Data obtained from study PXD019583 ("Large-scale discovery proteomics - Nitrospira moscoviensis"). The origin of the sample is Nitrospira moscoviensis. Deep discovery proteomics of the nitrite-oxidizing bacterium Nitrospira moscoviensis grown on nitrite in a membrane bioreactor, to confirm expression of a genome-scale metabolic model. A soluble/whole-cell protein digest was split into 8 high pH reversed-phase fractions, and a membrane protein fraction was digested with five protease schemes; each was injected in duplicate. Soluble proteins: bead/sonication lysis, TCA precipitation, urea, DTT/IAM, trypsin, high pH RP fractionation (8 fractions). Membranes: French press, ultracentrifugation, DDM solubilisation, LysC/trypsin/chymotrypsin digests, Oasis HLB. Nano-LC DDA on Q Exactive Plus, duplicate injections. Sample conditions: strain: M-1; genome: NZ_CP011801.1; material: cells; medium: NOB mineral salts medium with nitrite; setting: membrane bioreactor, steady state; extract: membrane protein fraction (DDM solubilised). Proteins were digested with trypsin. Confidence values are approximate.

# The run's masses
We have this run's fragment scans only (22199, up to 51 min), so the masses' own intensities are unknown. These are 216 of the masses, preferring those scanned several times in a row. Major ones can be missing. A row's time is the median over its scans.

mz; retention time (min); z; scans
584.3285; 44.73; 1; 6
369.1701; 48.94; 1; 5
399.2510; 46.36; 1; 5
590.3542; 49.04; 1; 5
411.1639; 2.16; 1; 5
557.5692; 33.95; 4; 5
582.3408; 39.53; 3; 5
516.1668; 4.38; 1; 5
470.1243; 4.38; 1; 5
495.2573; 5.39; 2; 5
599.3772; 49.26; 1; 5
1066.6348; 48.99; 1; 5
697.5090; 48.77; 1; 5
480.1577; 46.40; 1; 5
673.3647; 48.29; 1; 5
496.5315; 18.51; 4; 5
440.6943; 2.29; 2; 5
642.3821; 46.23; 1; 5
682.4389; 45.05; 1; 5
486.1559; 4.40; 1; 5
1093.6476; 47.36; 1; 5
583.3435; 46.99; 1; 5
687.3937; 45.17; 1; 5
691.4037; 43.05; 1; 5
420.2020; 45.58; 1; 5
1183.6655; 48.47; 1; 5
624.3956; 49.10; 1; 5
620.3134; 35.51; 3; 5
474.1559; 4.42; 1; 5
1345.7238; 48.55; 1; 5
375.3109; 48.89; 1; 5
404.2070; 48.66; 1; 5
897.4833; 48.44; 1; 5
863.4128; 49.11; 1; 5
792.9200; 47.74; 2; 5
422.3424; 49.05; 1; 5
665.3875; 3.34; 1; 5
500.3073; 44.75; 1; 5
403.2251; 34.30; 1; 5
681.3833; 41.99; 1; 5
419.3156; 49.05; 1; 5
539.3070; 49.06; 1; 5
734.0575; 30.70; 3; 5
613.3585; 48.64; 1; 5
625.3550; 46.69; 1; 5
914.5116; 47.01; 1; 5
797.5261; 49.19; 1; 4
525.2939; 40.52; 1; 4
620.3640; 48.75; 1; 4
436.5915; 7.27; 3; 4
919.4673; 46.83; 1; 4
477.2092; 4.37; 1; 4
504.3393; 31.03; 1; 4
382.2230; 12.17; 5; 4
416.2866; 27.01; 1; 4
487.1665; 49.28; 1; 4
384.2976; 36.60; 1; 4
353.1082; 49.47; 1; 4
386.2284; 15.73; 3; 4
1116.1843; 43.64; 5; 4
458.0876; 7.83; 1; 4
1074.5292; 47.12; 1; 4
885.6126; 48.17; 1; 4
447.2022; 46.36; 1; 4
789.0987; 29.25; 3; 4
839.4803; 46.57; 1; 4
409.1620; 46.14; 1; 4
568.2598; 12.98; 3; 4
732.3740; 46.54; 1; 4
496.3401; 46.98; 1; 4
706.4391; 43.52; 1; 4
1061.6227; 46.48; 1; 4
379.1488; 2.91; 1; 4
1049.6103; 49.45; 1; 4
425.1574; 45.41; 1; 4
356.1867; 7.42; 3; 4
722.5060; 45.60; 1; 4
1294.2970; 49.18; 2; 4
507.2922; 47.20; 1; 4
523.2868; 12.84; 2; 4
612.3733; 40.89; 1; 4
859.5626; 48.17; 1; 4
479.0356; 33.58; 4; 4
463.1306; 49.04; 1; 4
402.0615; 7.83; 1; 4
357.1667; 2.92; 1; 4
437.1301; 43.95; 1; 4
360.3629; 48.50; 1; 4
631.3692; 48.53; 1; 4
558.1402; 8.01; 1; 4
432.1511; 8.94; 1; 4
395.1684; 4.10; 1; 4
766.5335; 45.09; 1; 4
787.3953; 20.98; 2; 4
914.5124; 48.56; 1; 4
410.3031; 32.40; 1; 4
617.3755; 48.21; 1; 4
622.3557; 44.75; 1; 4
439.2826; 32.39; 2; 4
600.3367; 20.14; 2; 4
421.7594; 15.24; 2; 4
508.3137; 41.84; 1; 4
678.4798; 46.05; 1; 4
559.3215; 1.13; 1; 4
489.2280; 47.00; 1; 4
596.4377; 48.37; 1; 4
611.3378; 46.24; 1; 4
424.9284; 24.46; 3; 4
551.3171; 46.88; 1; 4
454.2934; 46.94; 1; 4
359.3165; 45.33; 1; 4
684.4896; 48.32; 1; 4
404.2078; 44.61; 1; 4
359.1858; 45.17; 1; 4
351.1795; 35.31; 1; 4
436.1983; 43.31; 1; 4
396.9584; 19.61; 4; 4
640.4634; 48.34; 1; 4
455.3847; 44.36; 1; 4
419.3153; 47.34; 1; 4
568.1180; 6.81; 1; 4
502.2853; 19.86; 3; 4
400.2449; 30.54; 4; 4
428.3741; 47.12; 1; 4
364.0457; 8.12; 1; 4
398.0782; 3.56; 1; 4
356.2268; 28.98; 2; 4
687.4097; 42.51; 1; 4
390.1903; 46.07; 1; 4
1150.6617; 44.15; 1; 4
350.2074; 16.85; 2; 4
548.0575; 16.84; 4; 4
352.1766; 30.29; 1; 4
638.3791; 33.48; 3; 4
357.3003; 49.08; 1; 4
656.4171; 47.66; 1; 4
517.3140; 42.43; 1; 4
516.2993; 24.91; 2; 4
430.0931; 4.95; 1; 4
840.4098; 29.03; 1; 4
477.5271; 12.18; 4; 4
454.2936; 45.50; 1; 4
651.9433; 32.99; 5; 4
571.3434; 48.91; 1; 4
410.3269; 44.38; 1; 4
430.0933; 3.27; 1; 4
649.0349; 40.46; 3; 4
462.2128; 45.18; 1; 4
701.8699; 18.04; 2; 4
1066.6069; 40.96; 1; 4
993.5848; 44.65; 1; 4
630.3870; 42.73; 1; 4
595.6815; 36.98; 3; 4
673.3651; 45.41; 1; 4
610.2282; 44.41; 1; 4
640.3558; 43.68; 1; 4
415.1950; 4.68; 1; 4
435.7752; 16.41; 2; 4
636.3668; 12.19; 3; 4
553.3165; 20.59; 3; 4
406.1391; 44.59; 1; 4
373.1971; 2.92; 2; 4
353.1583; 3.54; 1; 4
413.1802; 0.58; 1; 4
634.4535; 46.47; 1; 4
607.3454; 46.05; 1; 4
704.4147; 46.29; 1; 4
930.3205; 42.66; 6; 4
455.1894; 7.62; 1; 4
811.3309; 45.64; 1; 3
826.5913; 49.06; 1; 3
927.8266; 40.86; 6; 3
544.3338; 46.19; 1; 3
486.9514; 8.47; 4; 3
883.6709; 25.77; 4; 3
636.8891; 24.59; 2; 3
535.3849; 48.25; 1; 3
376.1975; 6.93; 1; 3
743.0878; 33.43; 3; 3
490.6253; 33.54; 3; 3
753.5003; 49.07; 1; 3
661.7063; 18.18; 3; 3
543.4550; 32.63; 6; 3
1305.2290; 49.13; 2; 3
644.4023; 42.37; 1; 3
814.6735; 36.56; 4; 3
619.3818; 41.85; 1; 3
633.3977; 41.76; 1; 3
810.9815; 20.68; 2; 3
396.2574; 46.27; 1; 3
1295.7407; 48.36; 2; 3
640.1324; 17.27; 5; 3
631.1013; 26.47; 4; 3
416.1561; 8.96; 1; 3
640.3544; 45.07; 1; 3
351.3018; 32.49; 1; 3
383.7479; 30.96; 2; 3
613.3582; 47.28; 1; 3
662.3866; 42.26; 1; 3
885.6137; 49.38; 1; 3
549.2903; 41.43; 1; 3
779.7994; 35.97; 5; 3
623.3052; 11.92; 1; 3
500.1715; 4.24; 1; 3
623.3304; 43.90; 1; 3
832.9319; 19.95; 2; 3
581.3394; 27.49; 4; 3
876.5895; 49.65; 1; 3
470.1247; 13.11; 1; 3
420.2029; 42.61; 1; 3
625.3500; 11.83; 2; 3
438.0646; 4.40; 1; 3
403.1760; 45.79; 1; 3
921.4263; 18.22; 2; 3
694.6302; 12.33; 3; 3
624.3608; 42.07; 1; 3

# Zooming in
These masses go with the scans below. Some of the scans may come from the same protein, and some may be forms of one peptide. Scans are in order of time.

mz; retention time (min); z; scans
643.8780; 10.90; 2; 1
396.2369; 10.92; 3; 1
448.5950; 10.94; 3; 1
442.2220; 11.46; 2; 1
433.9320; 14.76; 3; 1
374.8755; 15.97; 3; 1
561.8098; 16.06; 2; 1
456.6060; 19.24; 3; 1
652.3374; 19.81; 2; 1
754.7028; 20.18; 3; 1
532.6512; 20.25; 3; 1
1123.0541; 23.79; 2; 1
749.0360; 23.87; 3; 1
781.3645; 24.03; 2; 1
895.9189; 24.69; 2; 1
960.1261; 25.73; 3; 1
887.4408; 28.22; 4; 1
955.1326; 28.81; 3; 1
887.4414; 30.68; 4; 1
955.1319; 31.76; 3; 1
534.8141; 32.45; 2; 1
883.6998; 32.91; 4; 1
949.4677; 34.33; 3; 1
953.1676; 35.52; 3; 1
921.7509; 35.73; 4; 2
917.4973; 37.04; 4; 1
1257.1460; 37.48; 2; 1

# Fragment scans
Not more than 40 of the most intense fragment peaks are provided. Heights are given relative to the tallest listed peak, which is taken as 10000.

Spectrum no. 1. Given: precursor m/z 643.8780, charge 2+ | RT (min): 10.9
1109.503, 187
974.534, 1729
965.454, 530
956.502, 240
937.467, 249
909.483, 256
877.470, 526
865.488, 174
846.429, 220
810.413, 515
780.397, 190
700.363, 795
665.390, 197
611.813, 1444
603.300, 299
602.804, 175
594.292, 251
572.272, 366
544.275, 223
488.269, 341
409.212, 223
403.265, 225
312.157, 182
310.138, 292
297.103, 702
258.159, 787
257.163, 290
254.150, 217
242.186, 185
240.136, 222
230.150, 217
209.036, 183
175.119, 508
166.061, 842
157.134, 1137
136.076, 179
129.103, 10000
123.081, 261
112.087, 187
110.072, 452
Match: AIKPPDVYKQK [fairly confident, 90%]
From: Large ribosomal subunit protein uL6 (rplF, A0A0K2G9V7)
Identified fragments:
129.10,y1-H2O
136.08,Imm-Y
157.13,a2
257.16,y2-H2O
403.27,y3
665.39,y5
877.47,y7
956.50,y8-H2O
974.53,y8

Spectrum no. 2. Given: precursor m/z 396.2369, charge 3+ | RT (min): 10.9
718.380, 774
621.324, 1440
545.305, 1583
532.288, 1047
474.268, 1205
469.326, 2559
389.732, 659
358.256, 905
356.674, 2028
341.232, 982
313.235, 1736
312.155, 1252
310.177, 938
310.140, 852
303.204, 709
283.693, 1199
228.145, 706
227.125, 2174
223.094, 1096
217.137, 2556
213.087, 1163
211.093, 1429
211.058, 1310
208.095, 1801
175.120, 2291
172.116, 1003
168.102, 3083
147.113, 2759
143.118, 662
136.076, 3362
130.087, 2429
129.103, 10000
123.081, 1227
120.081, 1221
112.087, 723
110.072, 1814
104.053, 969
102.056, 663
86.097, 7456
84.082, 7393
Match: RAIKPPDVYK [confident, 99%]
From: Large ribosomal subunit protein uL6 (rplF, A0A0K2G9V7)
Identified fragments:
84.08,Imm-K-NH3
86.10,Imm-L/I
112.09,Imm-R-NH3
129.10,y1-H2O
130.09,y1-NH3
136.08,Imm-Y
147.11,y1
228.15,b2
283.69,b5^2
310.14,internal PPD
310.18,y2
312.16,internal PDV
313.24,a3
341.23,b3
389.73,b7^2
469.33,b4
621.32,y5
718.38,y6

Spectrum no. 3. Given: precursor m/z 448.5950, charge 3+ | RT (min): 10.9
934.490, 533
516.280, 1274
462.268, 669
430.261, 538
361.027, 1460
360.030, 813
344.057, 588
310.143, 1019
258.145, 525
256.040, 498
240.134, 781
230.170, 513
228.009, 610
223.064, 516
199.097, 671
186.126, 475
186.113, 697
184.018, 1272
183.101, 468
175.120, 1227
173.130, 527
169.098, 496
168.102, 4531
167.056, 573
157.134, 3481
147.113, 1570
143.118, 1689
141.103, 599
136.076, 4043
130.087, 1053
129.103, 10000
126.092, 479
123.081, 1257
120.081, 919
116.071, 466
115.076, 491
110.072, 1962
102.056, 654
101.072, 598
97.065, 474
Match: AIKPPDVYK[Carbamidomethyl]QK [doubtful, 30%] / AIKPPD[Carbamidomethyl]VYKQK [doubtful, 10%] / something else [tentative, 60%]
The fragments leave the site open.
From: Large ribosomal subunit protein uL6 (rplF, A0A0K2G9V7), if the peptide is right
Identified fragments, taking the likeliest candidate:
101.07,Imm-Q
129.10,y1-H2O
130.09,y1-NH3
136.08,Imm-Y
147.11,y1
157.13,a2
258.15,y2-NH3
516.28,y8^2
934.49,y7

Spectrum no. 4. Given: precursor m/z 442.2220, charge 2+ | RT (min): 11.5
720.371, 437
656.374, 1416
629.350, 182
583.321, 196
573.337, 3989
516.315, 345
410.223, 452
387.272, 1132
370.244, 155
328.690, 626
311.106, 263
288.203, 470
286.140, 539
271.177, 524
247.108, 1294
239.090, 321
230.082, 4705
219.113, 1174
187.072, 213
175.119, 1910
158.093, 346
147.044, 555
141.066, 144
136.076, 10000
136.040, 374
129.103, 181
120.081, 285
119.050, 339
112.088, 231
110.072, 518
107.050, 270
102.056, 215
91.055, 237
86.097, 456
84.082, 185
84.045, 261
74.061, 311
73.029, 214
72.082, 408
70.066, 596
Match: YM[Oxidation]GEVLR [confident, 99%]
From: Large ribosomal subunit protein uL6 (rplF, A0A0K2G9V7)
Identified fragments:
72.08,Imm-V
84.05,Imm-E-H2O
86.10,Imm-L/I
102.06,Imm-E
112.09,Imm-R-NH3
136.08,Imm-Y
158.09,y1-NH3
175.12,y1
187.07,internal GE
247.11,b2-CH4SO
271.18,y2-NH3
286.14,internal GEV
288.20,y2
311.11,b2
370.24,y3-NH3
387.27,y3
410.22,precursor-CH4SO^2
516.32,y4
573.34,y5
656.37,y6-CH4SO
720.37,y6

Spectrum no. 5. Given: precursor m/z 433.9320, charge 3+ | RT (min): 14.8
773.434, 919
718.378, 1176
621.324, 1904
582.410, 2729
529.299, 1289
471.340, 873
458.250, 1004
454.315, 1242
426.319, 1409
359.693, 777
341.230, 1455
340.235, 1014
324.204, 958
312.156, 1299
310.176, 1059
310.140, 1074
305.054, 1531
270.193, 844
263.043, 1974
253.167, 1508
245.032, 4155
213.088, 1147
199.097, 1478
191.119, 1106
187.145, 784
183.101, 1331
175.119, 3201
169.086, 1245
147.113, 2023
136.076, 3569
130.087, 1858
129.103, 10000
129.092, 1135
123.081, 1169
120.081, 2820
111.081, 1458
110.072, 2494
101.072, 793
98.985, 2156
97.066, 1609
Compared with scan 2, the neutral mass is about 113.09 Da heavier. Recurring here: scan 2's y1, y2, y5 and y6. Shifted by that mass, divided by the ion's charge: that scan's b2 to 341.23 (b3 here), b3 to 454.32 (b4 here), b4 to 582.41 (b5 here), b5^2 to 340.24 (b6^2 here).
Match: LRAIKPPDVYK [confident, 99%]
From: Large ribosomal subunit protein uL6 (rplF, A0A0K2G9V7)
Identified fragments:
129.10,y1-H2O
130.09,y1-NH3
136.08,Imm-Y
147.11,y1
253.17,b2-NH3
270.19,b2
310.14,internal PPD
310.18,y2
312.16,internal PDV
324.20,b3-NH3
340.24,b6^2
341.23,b3
359.69,y6^2
426.32,a4
454.32,b4
582.41,b5
621.32,y5
718.38,y6

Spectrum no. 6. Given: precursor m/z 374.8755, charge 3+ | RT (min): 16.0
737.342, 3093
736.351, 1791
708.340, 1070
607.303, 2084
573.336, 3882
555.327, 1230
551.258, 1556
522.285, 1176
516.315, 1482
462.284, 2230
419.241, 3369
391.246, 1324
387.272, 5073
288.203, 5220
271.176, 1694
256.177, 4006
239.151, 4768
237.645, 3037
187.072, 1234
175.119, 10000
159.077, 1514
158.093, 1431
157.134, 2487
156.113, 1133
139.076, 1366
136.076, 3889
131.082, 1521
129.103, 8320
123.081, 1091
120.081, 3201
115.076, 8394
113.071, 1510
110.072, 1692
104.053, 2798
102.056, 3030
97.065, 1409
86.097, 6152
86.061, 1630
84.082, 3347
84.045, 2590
Compared with scan 4, the neutral mass is about 239.18 Da heavier. The peaks in common include that scan's y1, y2, y3, y4 and y5.
Match: VRYMGEVLR [confident, 99%]
From: Large ribosomal subunit protein uL6 (rplF, A0A0K2G9V7)
Identified fragments:
84.05,Imm-E-H2O
86.10,Imm-L/I
102.06,Imm-E
104.05,Imm-M
136.08,Imm-Y
158.09,y1-NH3
159.08,internal GE-CO
175.12,y1
187.07,internal GE
239.15,b2-NH3
256.18,b2
271.18,y2-NH3
288.20,y2
387.27,y3
391.25,a3
419.24,b3
516.32,y4
555.33,y5-H2O
573.34,y5
607.30,b5
736.35,b6

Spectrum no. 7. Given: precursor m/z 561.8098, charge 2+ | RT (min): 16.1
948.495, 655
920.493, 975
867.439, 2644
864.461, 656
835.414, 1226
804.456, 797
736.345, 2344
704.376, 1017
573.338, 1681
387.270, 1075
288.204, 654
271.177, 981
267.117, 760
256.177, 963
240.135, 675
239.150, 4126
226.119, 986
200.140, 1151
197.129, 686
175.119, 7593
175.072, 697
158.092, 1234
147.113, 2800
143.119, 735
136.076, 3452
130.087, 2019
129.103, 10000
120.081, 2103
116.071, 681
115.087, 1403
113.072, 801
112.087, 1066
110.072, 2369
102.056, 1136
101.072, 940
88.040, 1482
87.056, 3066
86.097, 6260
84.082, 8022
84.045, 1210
Same neutral mass as scan 6, in a different charge state and at about the same time. Recurring here: scan 6's b2, b6, y1, y2, y3 and y5.
Match: VRYMGEVLR [confident, 99%]
From: Large ribosomal subunit protein uL6 (rplF, A0A0K2G9V7)
Identified fragments:
84.05,Imm-E-H2O
86.10,Imm-L/I
102.06,Imm-E
112.09,Imm-R-NH3
136.08,Imm-Y
158.09,y1-NH3
175.12,y1
239.15,b2-NH3
256.18,b2
271.18,y2-NH3
288.20,y2
387.27,y3
573.34,y5
704.38,y6
736.35,b6
835.41,b7
867.44,y7
948.50,b8

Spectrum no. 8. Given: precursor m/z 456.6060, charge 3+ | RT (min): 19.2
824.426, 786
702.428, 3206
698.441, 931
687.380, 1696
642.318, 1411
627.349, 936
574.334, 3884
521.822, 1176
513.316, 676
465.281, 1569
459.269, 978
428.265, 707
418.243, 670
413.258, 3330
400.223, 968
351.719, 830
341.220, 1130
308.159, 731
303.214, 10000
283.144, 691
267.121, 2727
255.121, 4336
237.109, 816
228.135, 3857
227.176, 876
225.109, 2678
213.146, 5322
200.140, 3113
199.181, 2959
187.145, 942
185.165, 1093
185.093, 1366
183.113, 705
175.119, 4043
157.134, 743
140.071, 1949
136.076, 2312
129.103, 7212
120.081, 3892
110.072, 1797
Match: [Gln->pyro-Glu]-QTIINIKGVDKR [confident, 99%]
From: Large ribosomal subunit protein uL6 (rplF, A0A0K2G9V7)
Identified fragments:
175.12,y1
185.09,a2
303.21,y2
308.16,b3-H2O
341.22,internal IIN
351.72,y6^2
400.22,internal KGVD
418.24,y3
465.28,y8^2
521.82,y9^2
574.33,y5
702.43,y6

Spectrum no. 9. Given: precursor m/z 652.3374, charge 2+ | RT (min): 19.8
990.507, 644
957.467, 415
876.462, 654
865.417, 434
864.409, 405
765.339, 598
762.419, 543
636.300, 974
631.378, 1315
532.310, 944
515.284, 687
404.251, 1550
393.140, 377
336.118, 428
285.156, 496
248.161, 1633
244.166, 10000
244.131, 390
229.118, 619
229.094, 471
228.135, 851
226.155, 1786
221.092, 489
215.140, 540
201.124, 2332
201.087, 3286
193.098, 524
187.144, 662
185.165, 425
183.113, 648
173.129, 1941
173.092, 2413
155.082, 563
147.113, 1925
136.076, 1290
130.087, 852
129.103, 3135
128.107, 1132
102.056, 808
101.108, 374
Match: AELNNMVQGVTK [confident, 99%]
From: Large ribosomal subunit protein uL6 (rplF, A0A0K2G9V7)
Identified fragments:
101.11,Imm-K
102.06,Imm-E
129.10,y1-H2O
130.09,y1-NH3
147.11,y1
173.09,a2
201.09,b2
248.16,y2
285.16,internal VQG
404.25,y4
515.28,y5-NH3
532.31,y5
631.38,y6
762.42,y7
876.46,y8
990.51,y9

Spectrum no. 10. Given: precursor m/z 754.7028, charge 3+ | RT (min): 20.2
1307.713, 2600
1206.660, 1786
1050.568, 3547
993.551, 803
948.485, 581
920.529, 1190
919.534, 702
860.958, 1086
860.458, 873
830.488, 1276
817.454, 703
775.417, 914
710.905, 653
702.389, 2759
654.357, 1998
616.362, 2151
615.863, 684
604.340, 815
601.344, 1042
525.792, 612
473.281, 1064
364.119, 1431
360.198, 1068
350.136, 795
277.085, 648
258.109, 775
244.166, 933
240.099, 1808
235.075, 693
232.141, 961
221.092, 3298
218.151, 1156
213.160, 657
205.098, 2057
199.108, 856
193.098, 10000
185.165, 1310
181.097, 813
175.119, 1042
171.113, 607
Match: GYEQSM[Oxidation]EITGVGYKTQIQGR selected as M+1 [confident, 98%]
From: Large ribosomal subunit protein uL6 (rplF, A0A0K2G9V7)
Identified fragments:
175.12,y1
193.10,a2
221.09,b2
232.14,y2
235.08,internal SM[Oxidation]
240.10,internal EQ-H2O
258.11,internal EQ
277.09,internal M[Oxidation]E
350.14,b3
360.20,y3
364.12,internal SM[Oxidation]E
473.28,y4
525.79,y9^2
601.34,y5
654.36,y12^2
702.39,y6
710.91,y13^2
775.42,y14^2
830.49,y7
993.55,y8
1050.57,y9
1206.66,y11
1307.71,y12

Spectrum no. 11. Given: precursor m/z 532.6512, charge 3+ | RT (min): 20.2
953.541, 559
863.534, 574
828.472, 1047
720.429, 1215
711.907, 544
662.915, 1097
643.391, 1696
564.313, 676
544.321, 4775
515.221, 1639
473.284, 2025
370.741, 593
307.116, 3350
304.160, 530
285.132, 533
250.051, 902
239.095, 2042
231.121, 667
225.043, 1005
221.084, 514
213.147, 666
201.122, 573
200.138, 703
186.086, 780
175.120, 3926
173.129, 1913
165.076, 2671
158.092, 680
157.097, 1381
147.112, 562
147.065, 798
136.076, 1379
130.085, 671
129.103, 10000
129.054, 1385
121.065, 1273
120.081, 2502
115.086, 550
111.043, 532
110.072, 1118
Match: GVDKRLVGQVAANLR [confident, 99%]
From: Large ribosomal subunit protein uL6 (rplF, A0A0K2G9V7)
Identified fragments:
129.10,a2
157.10,b2
158.09,y1-NH3
175.12,y1
186.09,internal GQ
473.28,y4
544.32,y5
643.39,y6
662.92,y12^2
720.43,y13^2
828.47,y8

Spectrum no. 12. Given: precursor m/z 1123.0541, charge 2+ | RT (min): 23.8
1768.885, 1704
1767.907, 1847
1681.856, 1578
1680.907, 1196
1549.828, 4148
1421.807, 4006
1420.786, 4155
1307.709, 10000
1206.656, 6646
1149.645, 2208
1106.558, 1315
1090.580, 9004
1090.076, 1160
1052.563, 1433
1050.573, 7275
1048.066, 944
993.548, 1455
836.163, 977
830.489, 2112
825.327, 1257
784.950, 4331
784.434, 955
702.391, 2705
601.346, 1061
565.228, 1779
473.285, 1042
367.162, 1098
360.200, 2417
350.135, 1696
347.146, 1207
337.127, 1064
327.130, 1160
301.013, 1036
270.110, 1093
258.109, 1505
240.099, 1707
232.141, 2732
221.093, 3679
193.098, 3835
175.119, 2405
Match: GYEQSMEITGVGYKTQIQGR [confident, 99%]
From: Large ribosomal subunit protein uL6 (rplF, A0A0K2G9V7)
Identified fragments:
175.12,y1
193.10,a2
221.09,b2
232.14,y2
240.10,internal EQ-H2O
258.11,internal EQ
350.14,b3
360.20,y3
473.29,y4
565.23,b5
601.35,y5
702.39,y6
830.49,y7
993.55,y8
1050.57,y9
1149.65,y10
1206.66,y11
1307.71,y12
1420.79,y13
1549.83,y14
1767.91,y16

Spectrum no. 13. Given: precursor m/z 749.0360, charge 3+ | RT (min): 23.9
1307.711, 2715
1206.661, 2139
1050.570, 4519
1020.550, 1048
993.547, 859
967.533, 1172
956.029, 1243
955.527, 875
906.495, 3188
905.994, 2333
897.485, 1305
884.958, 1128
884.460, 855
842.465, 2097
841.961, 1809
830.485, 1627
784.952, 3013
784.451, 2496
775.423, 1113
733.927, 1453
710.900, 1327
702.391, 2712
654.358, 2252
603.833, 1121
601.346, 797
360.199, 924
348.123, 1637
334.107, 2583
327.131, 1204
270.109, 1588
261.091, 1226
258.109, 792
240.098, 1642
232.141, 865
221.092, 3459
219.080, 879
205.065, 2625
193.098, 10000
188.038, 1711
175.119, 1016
Same neutral mass as scan 12, in a different charge state and at about the same time. Recurring here: that scan's y3, y5, y6, y7, y8, y9, y11 and y12.
Match: GYEQSMEITGVGYKTQIQGR [confident, 99%]
From: Large ribosomal subunit protein uL6 (rplF, A0A0K2G9V7)
Identified fragments:
175.12,y1
193.10,a2
219.08,internal SM
221.09,b2
232.14,y2
240.10,internal EQ-H2O
258.11,internal EQ
261.09,internal ME
348.12,internal SME
360.20,y3
601.35,y5
603.83,y11^2
654.36,y12^2
702.39,y6
710.90,y13^2
775.42,y14^2
830.49,y7
884.46,y16^2
884.96,y16^2 isotope
993.55,y8
1050.57,y9
1206.66,y11
1307.71,y12

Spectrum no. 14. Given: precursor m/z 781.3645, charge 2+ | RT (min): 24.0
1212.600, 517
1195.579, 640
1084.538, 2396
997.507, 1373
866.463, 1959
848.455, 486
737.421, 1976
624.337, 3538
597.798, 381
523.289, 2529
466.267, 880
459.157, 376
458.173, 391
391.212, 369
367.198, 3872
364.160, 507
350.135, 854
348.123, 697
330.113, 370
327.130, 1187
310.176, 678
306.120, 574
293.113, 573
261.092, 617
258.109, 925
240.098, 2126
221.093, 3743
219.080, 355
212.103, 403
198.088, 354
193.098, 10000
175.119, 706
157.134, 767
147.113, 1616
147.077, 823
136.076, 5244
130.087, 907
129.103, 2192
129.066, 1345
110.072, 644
Relative to scan 13, the neutral mass is about 683.37 Da lighter. Recurring here: that scan's b2. Moved by the same mass: that scan's y7 to 147.11 (y1 here), y8 to 310.18 (y2 here), y9 to 367.20 (y3 here), y11 to 523.29 (y5 here), y12 to 624.34 (y6 here).
Match: GYEQSMEITGVGYK [confident, 99%]
From: Large ribosomal subunit protein uL6 (rplF, A0A0K2G9V7)
Identified fragments:
129.10,y1-H2O
130.09,y1-NH3
136.08,Imm-Y
147.11,y1
193.10,a2
219.08,internal SM
221.09,b2
240.10,internal EQ-H2O
258.11,internal EQ
261.09,internal ME
293.11,internal YE
310.18,y2
330.11,internal SME-H2O
348.12,internal SME
350.14,b3
367.20,y3
466.27,y4
523.29,y5
597.80,y11-H2O^2
624.34,y6
737.42,y7
848.46,y8-H2O
866.46,y8
997.51,y9
1084.54,y10
1195.58,y11-NH3
1212.60,y11

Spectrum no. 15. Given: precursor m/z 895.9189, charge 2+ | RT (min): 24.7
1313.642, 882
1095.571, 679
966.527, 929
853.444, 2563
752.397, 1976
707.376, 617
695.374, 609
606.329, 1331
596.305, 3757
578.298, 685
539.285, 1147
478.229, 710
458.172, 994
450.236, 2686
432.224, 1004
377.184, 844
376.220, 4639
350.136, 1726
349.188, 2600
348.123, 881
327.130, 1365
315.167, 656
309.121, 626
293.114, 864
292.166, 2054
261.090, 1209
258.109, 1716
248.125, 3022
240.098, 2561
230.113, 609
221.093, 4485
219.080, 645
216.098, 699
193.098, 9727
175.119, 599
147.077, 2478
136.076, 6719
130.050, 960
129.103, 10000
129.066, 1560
Against scan 14, the neutral mass is about 229.11 Da heavier. Recurring here: that scan's b2 and b3. Moved by the same mass: scan 14's y1 to 376.22 (y3 here), y2 to 539.29 (y4 here), y3 to 596.31 (y5 here), y4 to 695.37 (y6 here), y5 to 752.40 (y7 here).
Match: GYEQSMEITGVGYKTQ [confident, 99%]
From: Large ribosomal subunit protein uL6 (rplF, A0A0K2G9V7)
Identified fragments:
129.07,y1-H2O
130.05,y1-NH3
136.08,Imm-Y
147.08,y1
193.10,a2
216.10,internal QS
219.08,internal SM
221.09,b2
230.11,y2-H2O
240.10,internal EQ-H2O
248.13,y2
258.11,internal EQ
261.09,internal ME
292.17,internal YK
293.11,internal YE
315.17,internal TGVG
348.12,internal SME
349.19,internal GYK
350.14,b3
376.22,y3
377.18,internal GVGY
450.24,internal GYKT
539.29,y4
578.30,y5-H2O
596.31,y5
695.37,y6
752.40,y7
853.44,y8
966.53,y9
1095.57,y10
1313.64,y12

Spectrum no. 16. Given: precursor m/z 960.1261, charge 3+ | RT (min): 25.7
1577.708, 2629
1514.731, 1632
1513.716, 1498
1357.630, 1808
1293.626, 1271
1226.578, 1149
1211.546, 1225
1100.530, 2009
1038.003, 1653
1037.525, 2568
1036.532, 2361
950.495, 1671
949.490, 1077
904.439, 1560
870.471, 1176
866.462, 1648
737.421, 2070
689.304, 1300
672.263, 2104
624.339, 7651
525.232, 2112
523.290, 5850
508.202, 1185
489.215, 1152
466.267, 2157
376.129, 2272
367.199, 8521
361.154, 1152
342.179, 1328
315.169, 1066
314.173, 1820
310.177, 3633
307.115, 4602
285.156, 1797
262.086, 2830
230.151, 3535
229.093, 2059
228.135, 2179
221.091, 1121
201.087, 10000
Relative to scan 14, the neutral mass is about 1316.64 Da heavier. Recurring here: that scan's y2, y3, y4, y5, y6, y7 and y8.
Match: AELNNM[Oxidation]VQGVTKGYEQSM[Oxidation]EITGVGYK [confident, 99%]
From: Large ribosomal subunit protein uL6 (rplF, A0A0K2G9V7)
Identified fragments:
201.09,b2
221.09,internal GY
228.14,internal LN
229.09,internal NN
230.15,internal TK
262.09,internal NM[Oxidation]
285.16,internal VQG
310.18,y2
314.17,b3
315.17,internal TGVG
342.18,internal LNN
361.15,internal NM[Oxidation]V
367.20,y3
376.13,internal NNM[Oxidation]
466.27,y4
489.22,internal LNNM[Oxidation]
508.20,internal YEQS
523.29,y5
525.23,b5-NH3
624.34,y6
672.26,b6-NH3
737.42,y7
866.46,y8
1036.53,y10-CH4SO
1100.53,y10
1357.63,y12
1513.72,y14-CH4SO
1514.73,y14-CH4SO isotope
1577.71,y14

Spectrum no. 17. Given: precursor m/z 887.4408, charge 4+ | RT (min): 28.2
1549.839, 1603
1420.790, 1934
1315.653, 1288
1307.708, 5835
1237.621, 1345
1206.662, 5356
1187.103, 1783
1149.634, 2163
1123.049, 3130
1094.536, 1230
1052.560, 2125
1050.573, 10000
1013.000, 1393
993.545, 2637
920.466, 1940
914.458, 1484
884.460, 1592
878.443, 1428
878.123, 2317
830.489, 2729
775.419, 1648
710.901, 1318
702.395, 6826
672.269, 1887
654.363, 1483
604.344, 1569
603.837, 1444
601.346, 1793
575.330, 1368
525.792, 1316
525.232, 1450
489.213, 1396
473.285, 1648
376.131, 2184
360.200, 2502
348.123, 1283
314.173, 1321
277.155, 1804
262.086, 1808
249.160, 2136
Match: AELNNM[Oxidation]VQGVTKGYEQSMEITGVGYKTQIQGR selected as M+1 [leaning, 80%] / AELNNM[Oxidation]VQ[Deamidated]GVTKGYEQSMEITGVGYKTQIQGR [doubtful, 10%] / AELNN[Deamidated]M[Oxidation]VQGVTKGYEQSMEITGVGYKTQIQGR [doubtful, 5%]
A deamidated peptide is hard to tell from a heavier isotope of the unmodified one.
From: Large ribosomal subunit protein uL6 (rplF, A0A0K2G9V7)
Identified fragments, taking the likeliest candidate:
262.09,internal NM[Oxidation]
314.17,b3
348.12,internal SME
360.20,y3
376.13,internal NNM[Oxidation]
473.29,y4
489.21,internal LNNM[Oxidation]
525.23,b5-NH3
525.79,y9^2
575.33,y10^2
601.35,y5
603.84,y11^2
604.34,y11^2 isotope
654.36,y12^2
672.27,b6-NH3
702.40,y6
710.90,y13^2
775.42,y14^2
830.49,y7
884.46,y16^2
993.55,y8
1013.00,y18^2
1050.57,y9
1094.54,y19^2
1123.05,y20^2
1149.63,y10
1187.10,y21^2
1206.66,y11
1237.62,y22^2
1307.71,y12
1315.65,y24^2
1420.79,y13
1549.84,y14

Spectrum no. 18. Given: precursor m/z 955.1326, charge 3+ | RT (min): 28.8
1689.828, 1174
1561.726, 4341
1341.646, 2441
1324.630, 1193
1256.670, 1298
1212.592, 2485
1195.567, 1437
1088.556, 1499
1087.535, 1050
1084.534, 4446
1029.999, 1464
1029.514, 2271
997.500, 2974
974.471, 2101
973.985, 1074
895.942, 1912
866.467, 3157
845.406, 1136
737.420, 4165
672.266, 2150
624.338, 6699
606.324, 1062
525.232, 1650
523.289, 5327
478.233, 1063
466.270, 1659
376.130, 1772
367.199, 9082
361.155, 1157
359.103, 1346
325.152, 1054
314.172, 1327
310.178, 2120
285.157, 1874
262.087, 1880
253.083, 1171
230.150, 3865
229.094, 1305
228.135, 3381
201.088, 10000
Match: AELNNM[Oxidation]VQGVTKGYEQSMEITGVGYK selected as M+1 [confident, 98%]
From: Large ribosomal subunit protein uL6 (rplF, A0A0K2G9V7)
Identified fragments:
201.09,b2
228.14,internal LN
229.09,internal NN
230.15,internal TK
262.09,internal NM[Oxidation]
285.16,internal VQG
310.18,y2
314.17,b3
361.16,internal NM[Oxidation]V
367.20,y3
376.13,internal NNM[Oxidation]
466.27,y4
478.23,internal KGYE
523.29,y5
525.23,b5-NH3
606.32,y6-H2O
624.34,y6
672.27,b6-NH3
737.42,y7
845.41,y15^2
866.47,y8
895.94,y16^2
973.99,y18^2
997.50,y9
1029.51,y19-NH3^2
1084.53,y10
1087.54,y20^2
1195.57,y11-NH3
1212.59,y11
1324.63,y12-NH3
1341.65,y12
1561.73,y14
1689.83,y15

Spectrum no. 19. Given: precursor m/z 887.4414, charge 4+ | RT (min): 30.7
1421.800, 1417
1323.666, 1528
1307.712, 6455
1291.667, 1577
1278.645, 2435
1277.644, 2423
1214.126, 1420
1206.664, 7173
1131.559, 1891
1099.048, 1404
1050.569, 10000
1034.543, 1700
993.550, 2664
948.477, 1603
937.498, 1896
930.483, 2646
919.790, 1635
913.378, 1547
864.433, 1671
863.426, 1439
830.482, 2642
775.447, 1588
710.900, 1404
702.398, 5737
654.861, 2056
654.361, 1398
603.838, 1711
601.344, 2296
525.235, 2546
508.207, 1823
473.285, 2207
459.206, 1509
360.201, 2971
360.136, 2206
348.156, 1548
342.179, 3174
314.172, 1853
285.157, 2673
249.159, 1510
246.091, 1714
Match: AELNNMVQGVTKGYEQSM[Oxidation]EITGVGYKTQIQGR selected as M+1 [tentative, 55%] / AELNNM[Oxidation]VQGVTKGYEQSMEITGVGYKTQIQGR selected as M+1 [doubtful, 20%] / AELNN[Deamidated]MVQGVTKGYEQSM[Oxidation]EITGVGYKTQIQGR [doubtful, 5%] / something else [doubtful, 20%]
From: Large ribosomal subunit protein uL6 (rplF, A0A0K2G9V7), if the peptide is right
Identified fragments, taking the likeliest candidate:
246.09,internal NM
285.16,internal VQG
314.17,b3
342.18,internal LNN
360.14,internal NNM
360.20,y3
459.21,internal NNMV
473.29,y4
508.21,internal YEQS
525.24,b5-NH3
601.34,y5
603.84,y11^2
654.36,y12^2
654.86,y12^2 isotope
702.40,y6
710.90,y13^2
830.48,y7
993.55,y8
1050.57,y9
1206.66,y11
1291.67,y24-CH4SO^2
1307.71,y12
1323.67,y24^2

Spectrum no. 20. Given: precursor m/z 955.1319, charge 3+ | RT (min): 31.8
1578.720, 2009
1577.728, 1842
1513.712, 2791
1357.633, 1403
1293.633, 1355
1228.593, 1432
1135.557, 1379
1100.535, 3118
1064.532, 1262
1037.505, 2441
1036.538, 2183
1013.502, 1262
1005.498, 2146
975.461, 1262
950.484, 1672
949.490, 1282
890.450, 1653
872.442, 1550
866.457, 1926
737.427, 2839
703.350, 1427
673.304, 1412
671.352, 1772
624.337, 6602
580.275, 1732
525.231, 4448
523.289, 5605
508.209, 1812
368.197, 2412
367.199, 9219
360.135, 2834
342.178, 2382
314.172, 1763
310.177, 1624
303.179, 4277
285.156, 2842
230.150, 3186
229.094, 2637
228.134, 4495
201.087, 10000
Match: AELNNMVQGVTKGYEQSM[Oxidation]EITGVGYK selected as M+1 [confident, 98%]
From: Large ribosomal subunit protein uL6 (rplF, A0A0K2G9V7)
Identified fragments:
201.09,b2
228.13,internal LN
229.09,internal NN
230.15,internal TK
285.16,internal VQG
310.18,y2
314.17,b3
342.18,internal LNN
360.14,internal NNM
367.20,y3
508.21,internal YEQS
523.29,y5
525.23,b5-NH3
624.34,y6
673.30,b6
737.43,y7
866.46,y8
1013.50,y9
1036.54,y10-CH4SO
1037.51,y19-NH3^2
1100.54,y10
1228.59,y11
1293.63,y12-CH4SO
1357.63,y12
1513.71,y14-CH4SO
1577.73,y14
1578.72,y14 isotope

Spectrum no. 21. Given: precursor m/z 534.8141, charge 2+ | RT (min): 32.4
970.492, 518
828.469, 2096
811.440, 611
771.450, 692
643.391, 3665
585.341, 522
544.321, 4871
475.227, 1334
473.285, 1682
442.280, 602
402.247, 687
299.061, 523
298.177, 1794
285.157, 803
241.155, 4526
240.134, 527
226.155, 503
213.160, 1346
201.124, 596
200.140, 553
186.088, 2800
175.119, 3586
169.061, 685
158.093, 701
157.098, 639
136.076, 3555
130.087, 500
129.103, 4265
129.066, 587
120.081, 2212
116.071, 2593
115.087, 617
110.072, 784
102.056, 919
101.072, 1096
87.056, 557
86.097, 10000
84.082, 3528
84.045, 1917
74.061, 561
Against scan 11, the neutral mass is about 527.32 Da lighter. The peaks in common include that scan's y1, y4, y5, y6 and y8.
Match: [Formyl]-LVGQVAANLR [leaning, 80%] / something else [doubtful, 20%]
From: Large ribosomal subunit protein uL6 (rplF, A0A0K2G9V7), if the peptide is right
Identified fragments:
84.05,Imm-Q-NH3
86.10,Imm-L/I
87.06,Imm-N
101.07,Imm-Q
129.10,internal VG-CO
157.10,internal VG
158.09,y1-NH3
175.12,y1
186.09,internal GQ
213.16,a2
241.16,b2
285.16,internal VGQ
298.18,b3
402.25,y3
473.29,y4
544.32,y5
643.39,y6
771.45,y7
811.44,y8-NH3
828.47,y8

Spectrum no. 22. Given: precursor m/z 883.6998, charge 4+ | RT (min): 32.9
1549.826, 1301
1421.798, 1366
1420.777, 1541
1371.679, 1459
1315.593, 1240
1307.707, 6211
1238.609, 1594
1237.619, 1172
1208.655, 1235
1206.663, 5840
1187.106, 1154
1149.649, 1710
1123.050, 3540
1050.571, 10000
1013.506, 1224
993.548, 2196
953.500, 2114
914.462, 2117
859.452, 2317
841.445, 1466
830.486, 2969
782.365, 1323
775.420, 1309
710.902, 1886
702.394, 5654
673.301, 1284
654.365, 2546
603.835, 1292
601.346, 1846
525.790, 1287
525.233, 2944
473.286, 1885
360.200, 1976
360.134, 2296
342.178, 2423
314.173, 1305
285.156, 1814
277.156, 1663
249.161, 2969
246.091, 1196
Match: AELNNMVQGVTKGYEQSMEITGVGYKTQIQGR selected as M+2 [confident, 98%]
From: Large ribosomal subunit protein uL6 (rplF, A0A0K2G9V7)
Identified fragments:
246.09,internal NM
285.16,internal VQG
314.17,b3
342.18,internal LNN
360.13,internal NNM
360.20,y3
473.29,y4
525.23,b5-NH3
525.79,y9^2
601.35,y5
603.84,y11^2
654.37,y12^2
673.30,b6
702.39,y6
710.90,y13^2
775.42,y14^2
830.49,y7
993.55,y8
1050.57,y9
1123.05,y20^2
1149.65,y10
1187.11,y21^2
1206.66,y11
1237.62,y22^2
1307.71,y12
1420.78,y13
1549.83,y14

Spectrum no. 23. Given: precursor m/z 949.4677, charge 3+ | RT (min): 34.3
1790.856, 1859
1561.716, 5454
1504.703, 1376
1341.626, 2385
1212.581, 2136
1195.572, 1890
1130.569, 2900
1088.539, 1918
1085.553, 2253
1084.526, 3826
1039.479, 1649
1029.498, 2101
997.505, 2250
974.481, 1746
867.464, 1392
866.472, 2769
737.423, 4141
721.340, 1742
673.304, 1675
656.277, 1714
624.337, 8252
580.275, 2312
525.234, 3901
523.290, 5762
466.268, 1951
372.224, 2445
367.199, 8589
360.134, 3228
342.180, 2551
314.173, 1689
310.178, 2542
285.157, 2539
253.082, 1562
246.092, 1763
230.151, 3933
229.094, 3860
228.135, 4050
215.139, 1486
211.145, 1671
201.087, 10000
Relative to scan 16, the neutral mass is about 31.98 Da lighter. The peaks in common include that scan's b3, y2, y3, y4, y5, y6, y7 and y8.
Match: AELNNMVQGVTKGYEQSMEITGVGYK [confident, 99%]
From: Large ribosomal subunit protein uL6 (rplF, A0A0K2G9V7)
Identified fragments:
201.09,b2
215.14,internal IT
228.14,internal LN
229.09,internal NN
230.15,internal TK
246.09,internal NM
285.16,internal VQG
310.18,y2
314.17,b3
342.18,internal LNN
360.13,internal NNM
367.20,y3
466.27,y4
523.29,y5
525.23,b5-NH3
624.34,y6
656.28,b6-NH3
673.30,b6
737.42,y7
866.47,y8
997.51,y9
1029.50,y19-NH3^2
1039.48,b10-NH3
1084.53,y10
1195.57,y11-NH3
1212.58,y11
1341.63,y12
1504.70,y13
1561.72,y14
1790.86,y16

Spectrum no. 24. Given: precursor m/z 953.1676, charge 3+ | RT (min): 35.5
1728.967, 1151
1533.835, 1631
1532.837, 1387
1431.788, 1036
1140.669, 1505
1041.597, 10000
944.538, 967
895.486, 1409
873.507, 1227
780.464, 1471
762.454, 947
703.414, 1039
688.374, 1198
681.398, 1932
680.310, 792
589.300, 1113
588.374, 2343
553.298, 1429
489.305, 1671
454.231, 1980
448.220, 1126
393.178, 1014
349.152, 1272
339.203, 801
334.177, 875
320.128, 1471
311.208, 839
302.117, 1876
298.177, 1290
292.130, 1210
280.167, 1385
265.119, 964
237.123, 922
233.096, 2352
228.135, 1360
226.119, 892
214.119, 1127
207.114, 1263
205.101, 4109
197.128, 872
Match: TMSFNVGYINPVTYQVPAGIDVKVDK selected as M+2 [fairly confident, 90%]
From: Large ribosomal subunit protein uL6 (rplF, A0A0K2G9V7)
Identified fragments:
197.13,internal PV
205.10,a2
214.12,internal NV
226.12,internal PAG
228.14,internal IN
233.10,b2
237.12,internal TY-CO
265.12,internal TY
280.17,internal PVT-H2O
292.13,a3
298.18,internal PVT
302.12,b3-H2O
320.13,b3
334.18,internal GYI
339.20,internal PAGI
349.15,internal SFN
393.18,internal TYQ
448.22,internal SFNV
454.23,internal PAGID
489.31,y4
553.30,internal PAGIDV
588.37,y5
589.30,internal PVTYQ
680.31,b6
873.51,y8
944.54,y9
1041.60,y10
1140.67,y11
1431.79,y13
1532.84,y14
1533.84,y14 isotope
1728.97,y16

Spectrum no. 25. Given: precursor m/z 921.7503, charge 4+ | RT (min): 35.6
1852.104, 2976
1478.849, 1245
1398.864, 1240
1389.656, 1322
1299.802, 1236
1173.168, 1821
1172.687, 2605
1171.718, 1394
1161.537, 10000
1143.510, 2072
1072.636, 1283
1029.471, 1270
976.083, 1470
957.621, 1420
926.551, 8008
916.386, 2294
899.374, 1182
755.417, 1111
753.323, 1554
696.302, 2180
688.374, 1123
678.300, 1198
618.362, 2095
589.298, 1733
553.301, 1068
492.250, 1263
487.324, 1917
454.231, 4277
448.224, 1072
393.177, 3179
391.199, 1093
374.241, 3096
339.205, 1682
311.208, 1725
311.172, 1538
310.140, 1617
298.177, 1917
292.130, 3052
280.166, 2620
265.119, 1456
Match: TM[Oxidation]SFNVGYINPVTYQVPAGIDVKVDKQTIINIK selected as M+2 [fairly confident, 90%]
From: Large ribosomal subunit protein uL6 (rplF, A0A0K2G9V7)
Identified fragments:
265.12,internal TY
280.17,internal PVT-H2O
292.13,internal YQ
298.18,internal PVT
311.17,internal NPV
339.21,internal PAGI
374.24,y3
391.20,internal YIN
393.18,internal TYQ
454.23,internal PAGID
487.32,y4
553.30,internal PAGIDV
589.30,internal PVTYQ
696.30,b6
753.32,b7
916.39,b8
926.55,y17^2
976.08,y18^2
1029.47,b9
1072.64,y9
1143.51,b10
1171.72,y10
1299.80,y11
1398.86,y12
1852.10,y17

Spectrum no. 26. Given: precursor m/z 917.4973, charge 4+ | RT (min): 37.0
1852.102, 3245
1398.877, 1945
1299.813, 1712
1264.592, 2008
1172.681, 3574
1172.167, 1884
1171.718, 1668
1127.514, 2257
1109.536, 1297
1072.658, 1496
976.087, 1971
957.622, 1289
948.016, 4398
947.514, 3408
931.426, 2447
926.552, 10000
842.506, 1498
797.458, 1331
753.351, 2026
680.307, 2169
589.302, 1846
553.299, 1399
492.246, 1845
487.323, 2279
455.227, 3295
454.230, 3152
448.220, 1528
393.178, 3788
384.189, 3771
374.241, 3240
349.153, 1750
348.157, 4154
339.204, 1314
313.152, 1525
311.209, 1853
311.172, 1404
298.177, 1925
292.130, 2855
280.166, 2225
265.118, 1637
Match: TMSFNVGYINPVTYQVPAGIDVKVDKQTIINIK selected as M+1 [leaning, 75%] / TMSFNVGYIN[Deamidated]PVTYQVPAGIDVKVDKQTIINIK [doubtful, 5%] / something else [doubtful, 20%]
A deamidated peptide is hard to tell from a heavier isotope of the unmodified one.
From: Large ribosomal subunit protein uL6 (rplF, A0A0K2G9V7)
Identified fragments, taking the likeliest candidate:
280.17,internal PVT-H2O
292.13,a3
298.18,internal PVT
311.17,internal NPV
339.20,internal PAGI
349.15,internal SFN
374.24,y3
393.18,internal TYQ
448.22,internal SFNV
454.23,internal PAGID
487.32,y4
492.25,internal VTYQ
553.30,internal PAGIDV
589.30,internal PVTYQ
680.31,b6
842.51,y15^2
926.55,y17^2
957.62,y8
976.09,y18^2
1127.51,b10
1171.72,y10
1172.17,y21^2
1299.81,y11
1398.88,y12
1852.10,y17

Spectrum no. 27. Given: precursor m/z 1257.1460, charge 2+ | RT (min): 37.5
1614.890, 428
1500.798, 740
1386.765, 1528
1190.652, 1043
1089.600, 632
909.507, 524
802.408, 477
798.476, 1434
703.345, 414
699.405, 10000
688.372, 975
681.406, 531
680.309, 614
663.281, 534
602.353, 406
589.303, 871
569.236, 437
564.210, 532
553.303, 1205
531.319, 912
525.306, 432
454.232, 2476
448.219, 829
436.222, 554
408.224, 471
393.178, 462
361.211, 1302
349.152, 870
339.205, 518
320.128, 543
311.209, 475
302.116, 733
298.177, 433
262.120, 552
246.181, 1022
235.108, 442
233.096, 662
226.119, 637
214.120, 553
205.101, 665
Match: TMSFNVGYINPVTYQVPAGIDVK [confident, 99%]
From: Large ribosomal subunit protein uL6 (rplF, A0A0K2G9V7)
Identified fragments:
205.10,a2
214.12,internal NV
226.12,internal PAG
233.10,b2
235.11,internal SF
246.18,y2
262.12,internal FN
298.18,internal PVT
302.12,b3-H2O
320.13,b3
339.21,internal PAGI
349.15,internal SFN
361.21,y3
393.18,internal TYQ
448.22,internal SFNV
454.23,internal PAGID
531.32,y5
553.30,internal PAGIDV
564.21,b5-NH3
589.30,internal PVTYQ
602.35,y6
663.28,b6-NH3
680.31,b6
688.37,internal PVTYQV
699.41,y7
798.48,y8
909.51,y9-NH3
1089.60,y10
1190.65,y11
1386.77,y13
1500.80,y14

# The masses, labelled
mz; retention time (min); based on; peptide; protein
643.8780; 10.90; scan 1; AIKPPDVYKQK; rplF
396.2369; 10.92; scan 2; RAIKPPDVYK; rplF
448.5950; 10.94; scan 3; AIKPPDVYK[Carbamidomethyl]QK (only a guess); rplF, if the peptide is right
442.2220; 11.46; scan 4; YM[Oxidation]GEVLR; rplF
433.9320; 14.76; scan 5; LRAIKPPDVYK; rplF
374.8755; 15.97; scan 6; VRYMGEVLR; rplF
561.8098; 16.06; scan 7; VRYMGEVLR; rplF
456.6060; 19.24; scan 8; [Gln->pyro-Glu]-QTIINIKGVDKR; rplF
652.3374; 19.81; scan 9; AELNNMVQGVTK; rplF
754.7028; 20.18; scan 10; GYEQSM[Oxidation]EITGVGYKTQIQGR selected as M+1; rplF
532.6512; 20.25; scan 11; GVDKRLVGQVAANLR; rplF
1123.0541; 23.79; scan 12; GYEQSMEITGVGYKTQIQGR; rplF
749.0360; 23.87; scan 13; GYEQSMEITGVGYKTQIQGR; rplF
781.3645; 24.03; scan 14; GYEQSMEITGVGYK; rplF
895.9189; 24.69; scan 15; GYEQSMEITGVGYKTQ; rplF
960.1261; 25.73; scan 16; AELNNM[Oxidation]VQGVTKGYEQSM[Oxidation]EITGVGYK; rplF
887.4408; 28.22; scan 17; AELNNM[Oxidation]VQGVTKGYEQSMEITGVGYKTQIQGR selected as M+1 (uncertain); rplF
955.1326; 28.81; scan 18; AELNNM[Oxidation]VQGVTKGYEQSMEITGVGYK selected as M+1; rplF
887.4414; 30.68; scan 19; AELNNMVQGVTKGYEQSM[Oxidation]EITGVGYKTQIQGR selected as M+1 (uncertain); rplF, if the peptide is right
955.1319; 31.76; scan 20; AELNNMVQGVTKGYEQSM[Oxidation]EITGVGYK selected as M+1; rplF
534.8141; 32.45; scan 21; [Formyl]-LVGQVAANLR (uncertain); rplF, if the peptide is right
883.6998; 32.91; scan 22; AELNNMVQGVTKGYEQSMEITGVGYKTQIQGR selected as M+2; rplF
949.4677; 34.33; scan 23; AELNNMVQGVTKGYEQSMEITGVGYK; rplF
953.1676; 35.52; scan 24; TMSFNVGYINPVTYQVPAGIDVKVDK selected as M+2; rplF
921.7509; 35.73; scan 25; TM[Oxidation]SFNVGYINPVTYQVPAGIDVKVDKQTIINIK selected as M+2; rplF
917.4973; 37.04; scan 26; TMSFNVGYINPVTYQVPAGIDVKVDKQTIINIK selected as M+1 (uncertain); rplF
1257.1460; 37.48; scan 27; TMSFNVGYINPVTYQVPAGIDVK; rplF

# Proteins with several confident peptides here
- Scans 1, 2, 4, 5, 6, 7, 8, 9, 10, 11, 12, 13, 14, 15, 16, 17, 18, 20, 22, 23, 24, 25, 26 and 27: 16 peptides of Large ribosomal subunit protein uL6 (rplF, A0A0K2G9V7). These scans cover residues 70-160 and 162-170 of its 178 residues. Scans 3, 19 and 21 may belong here too.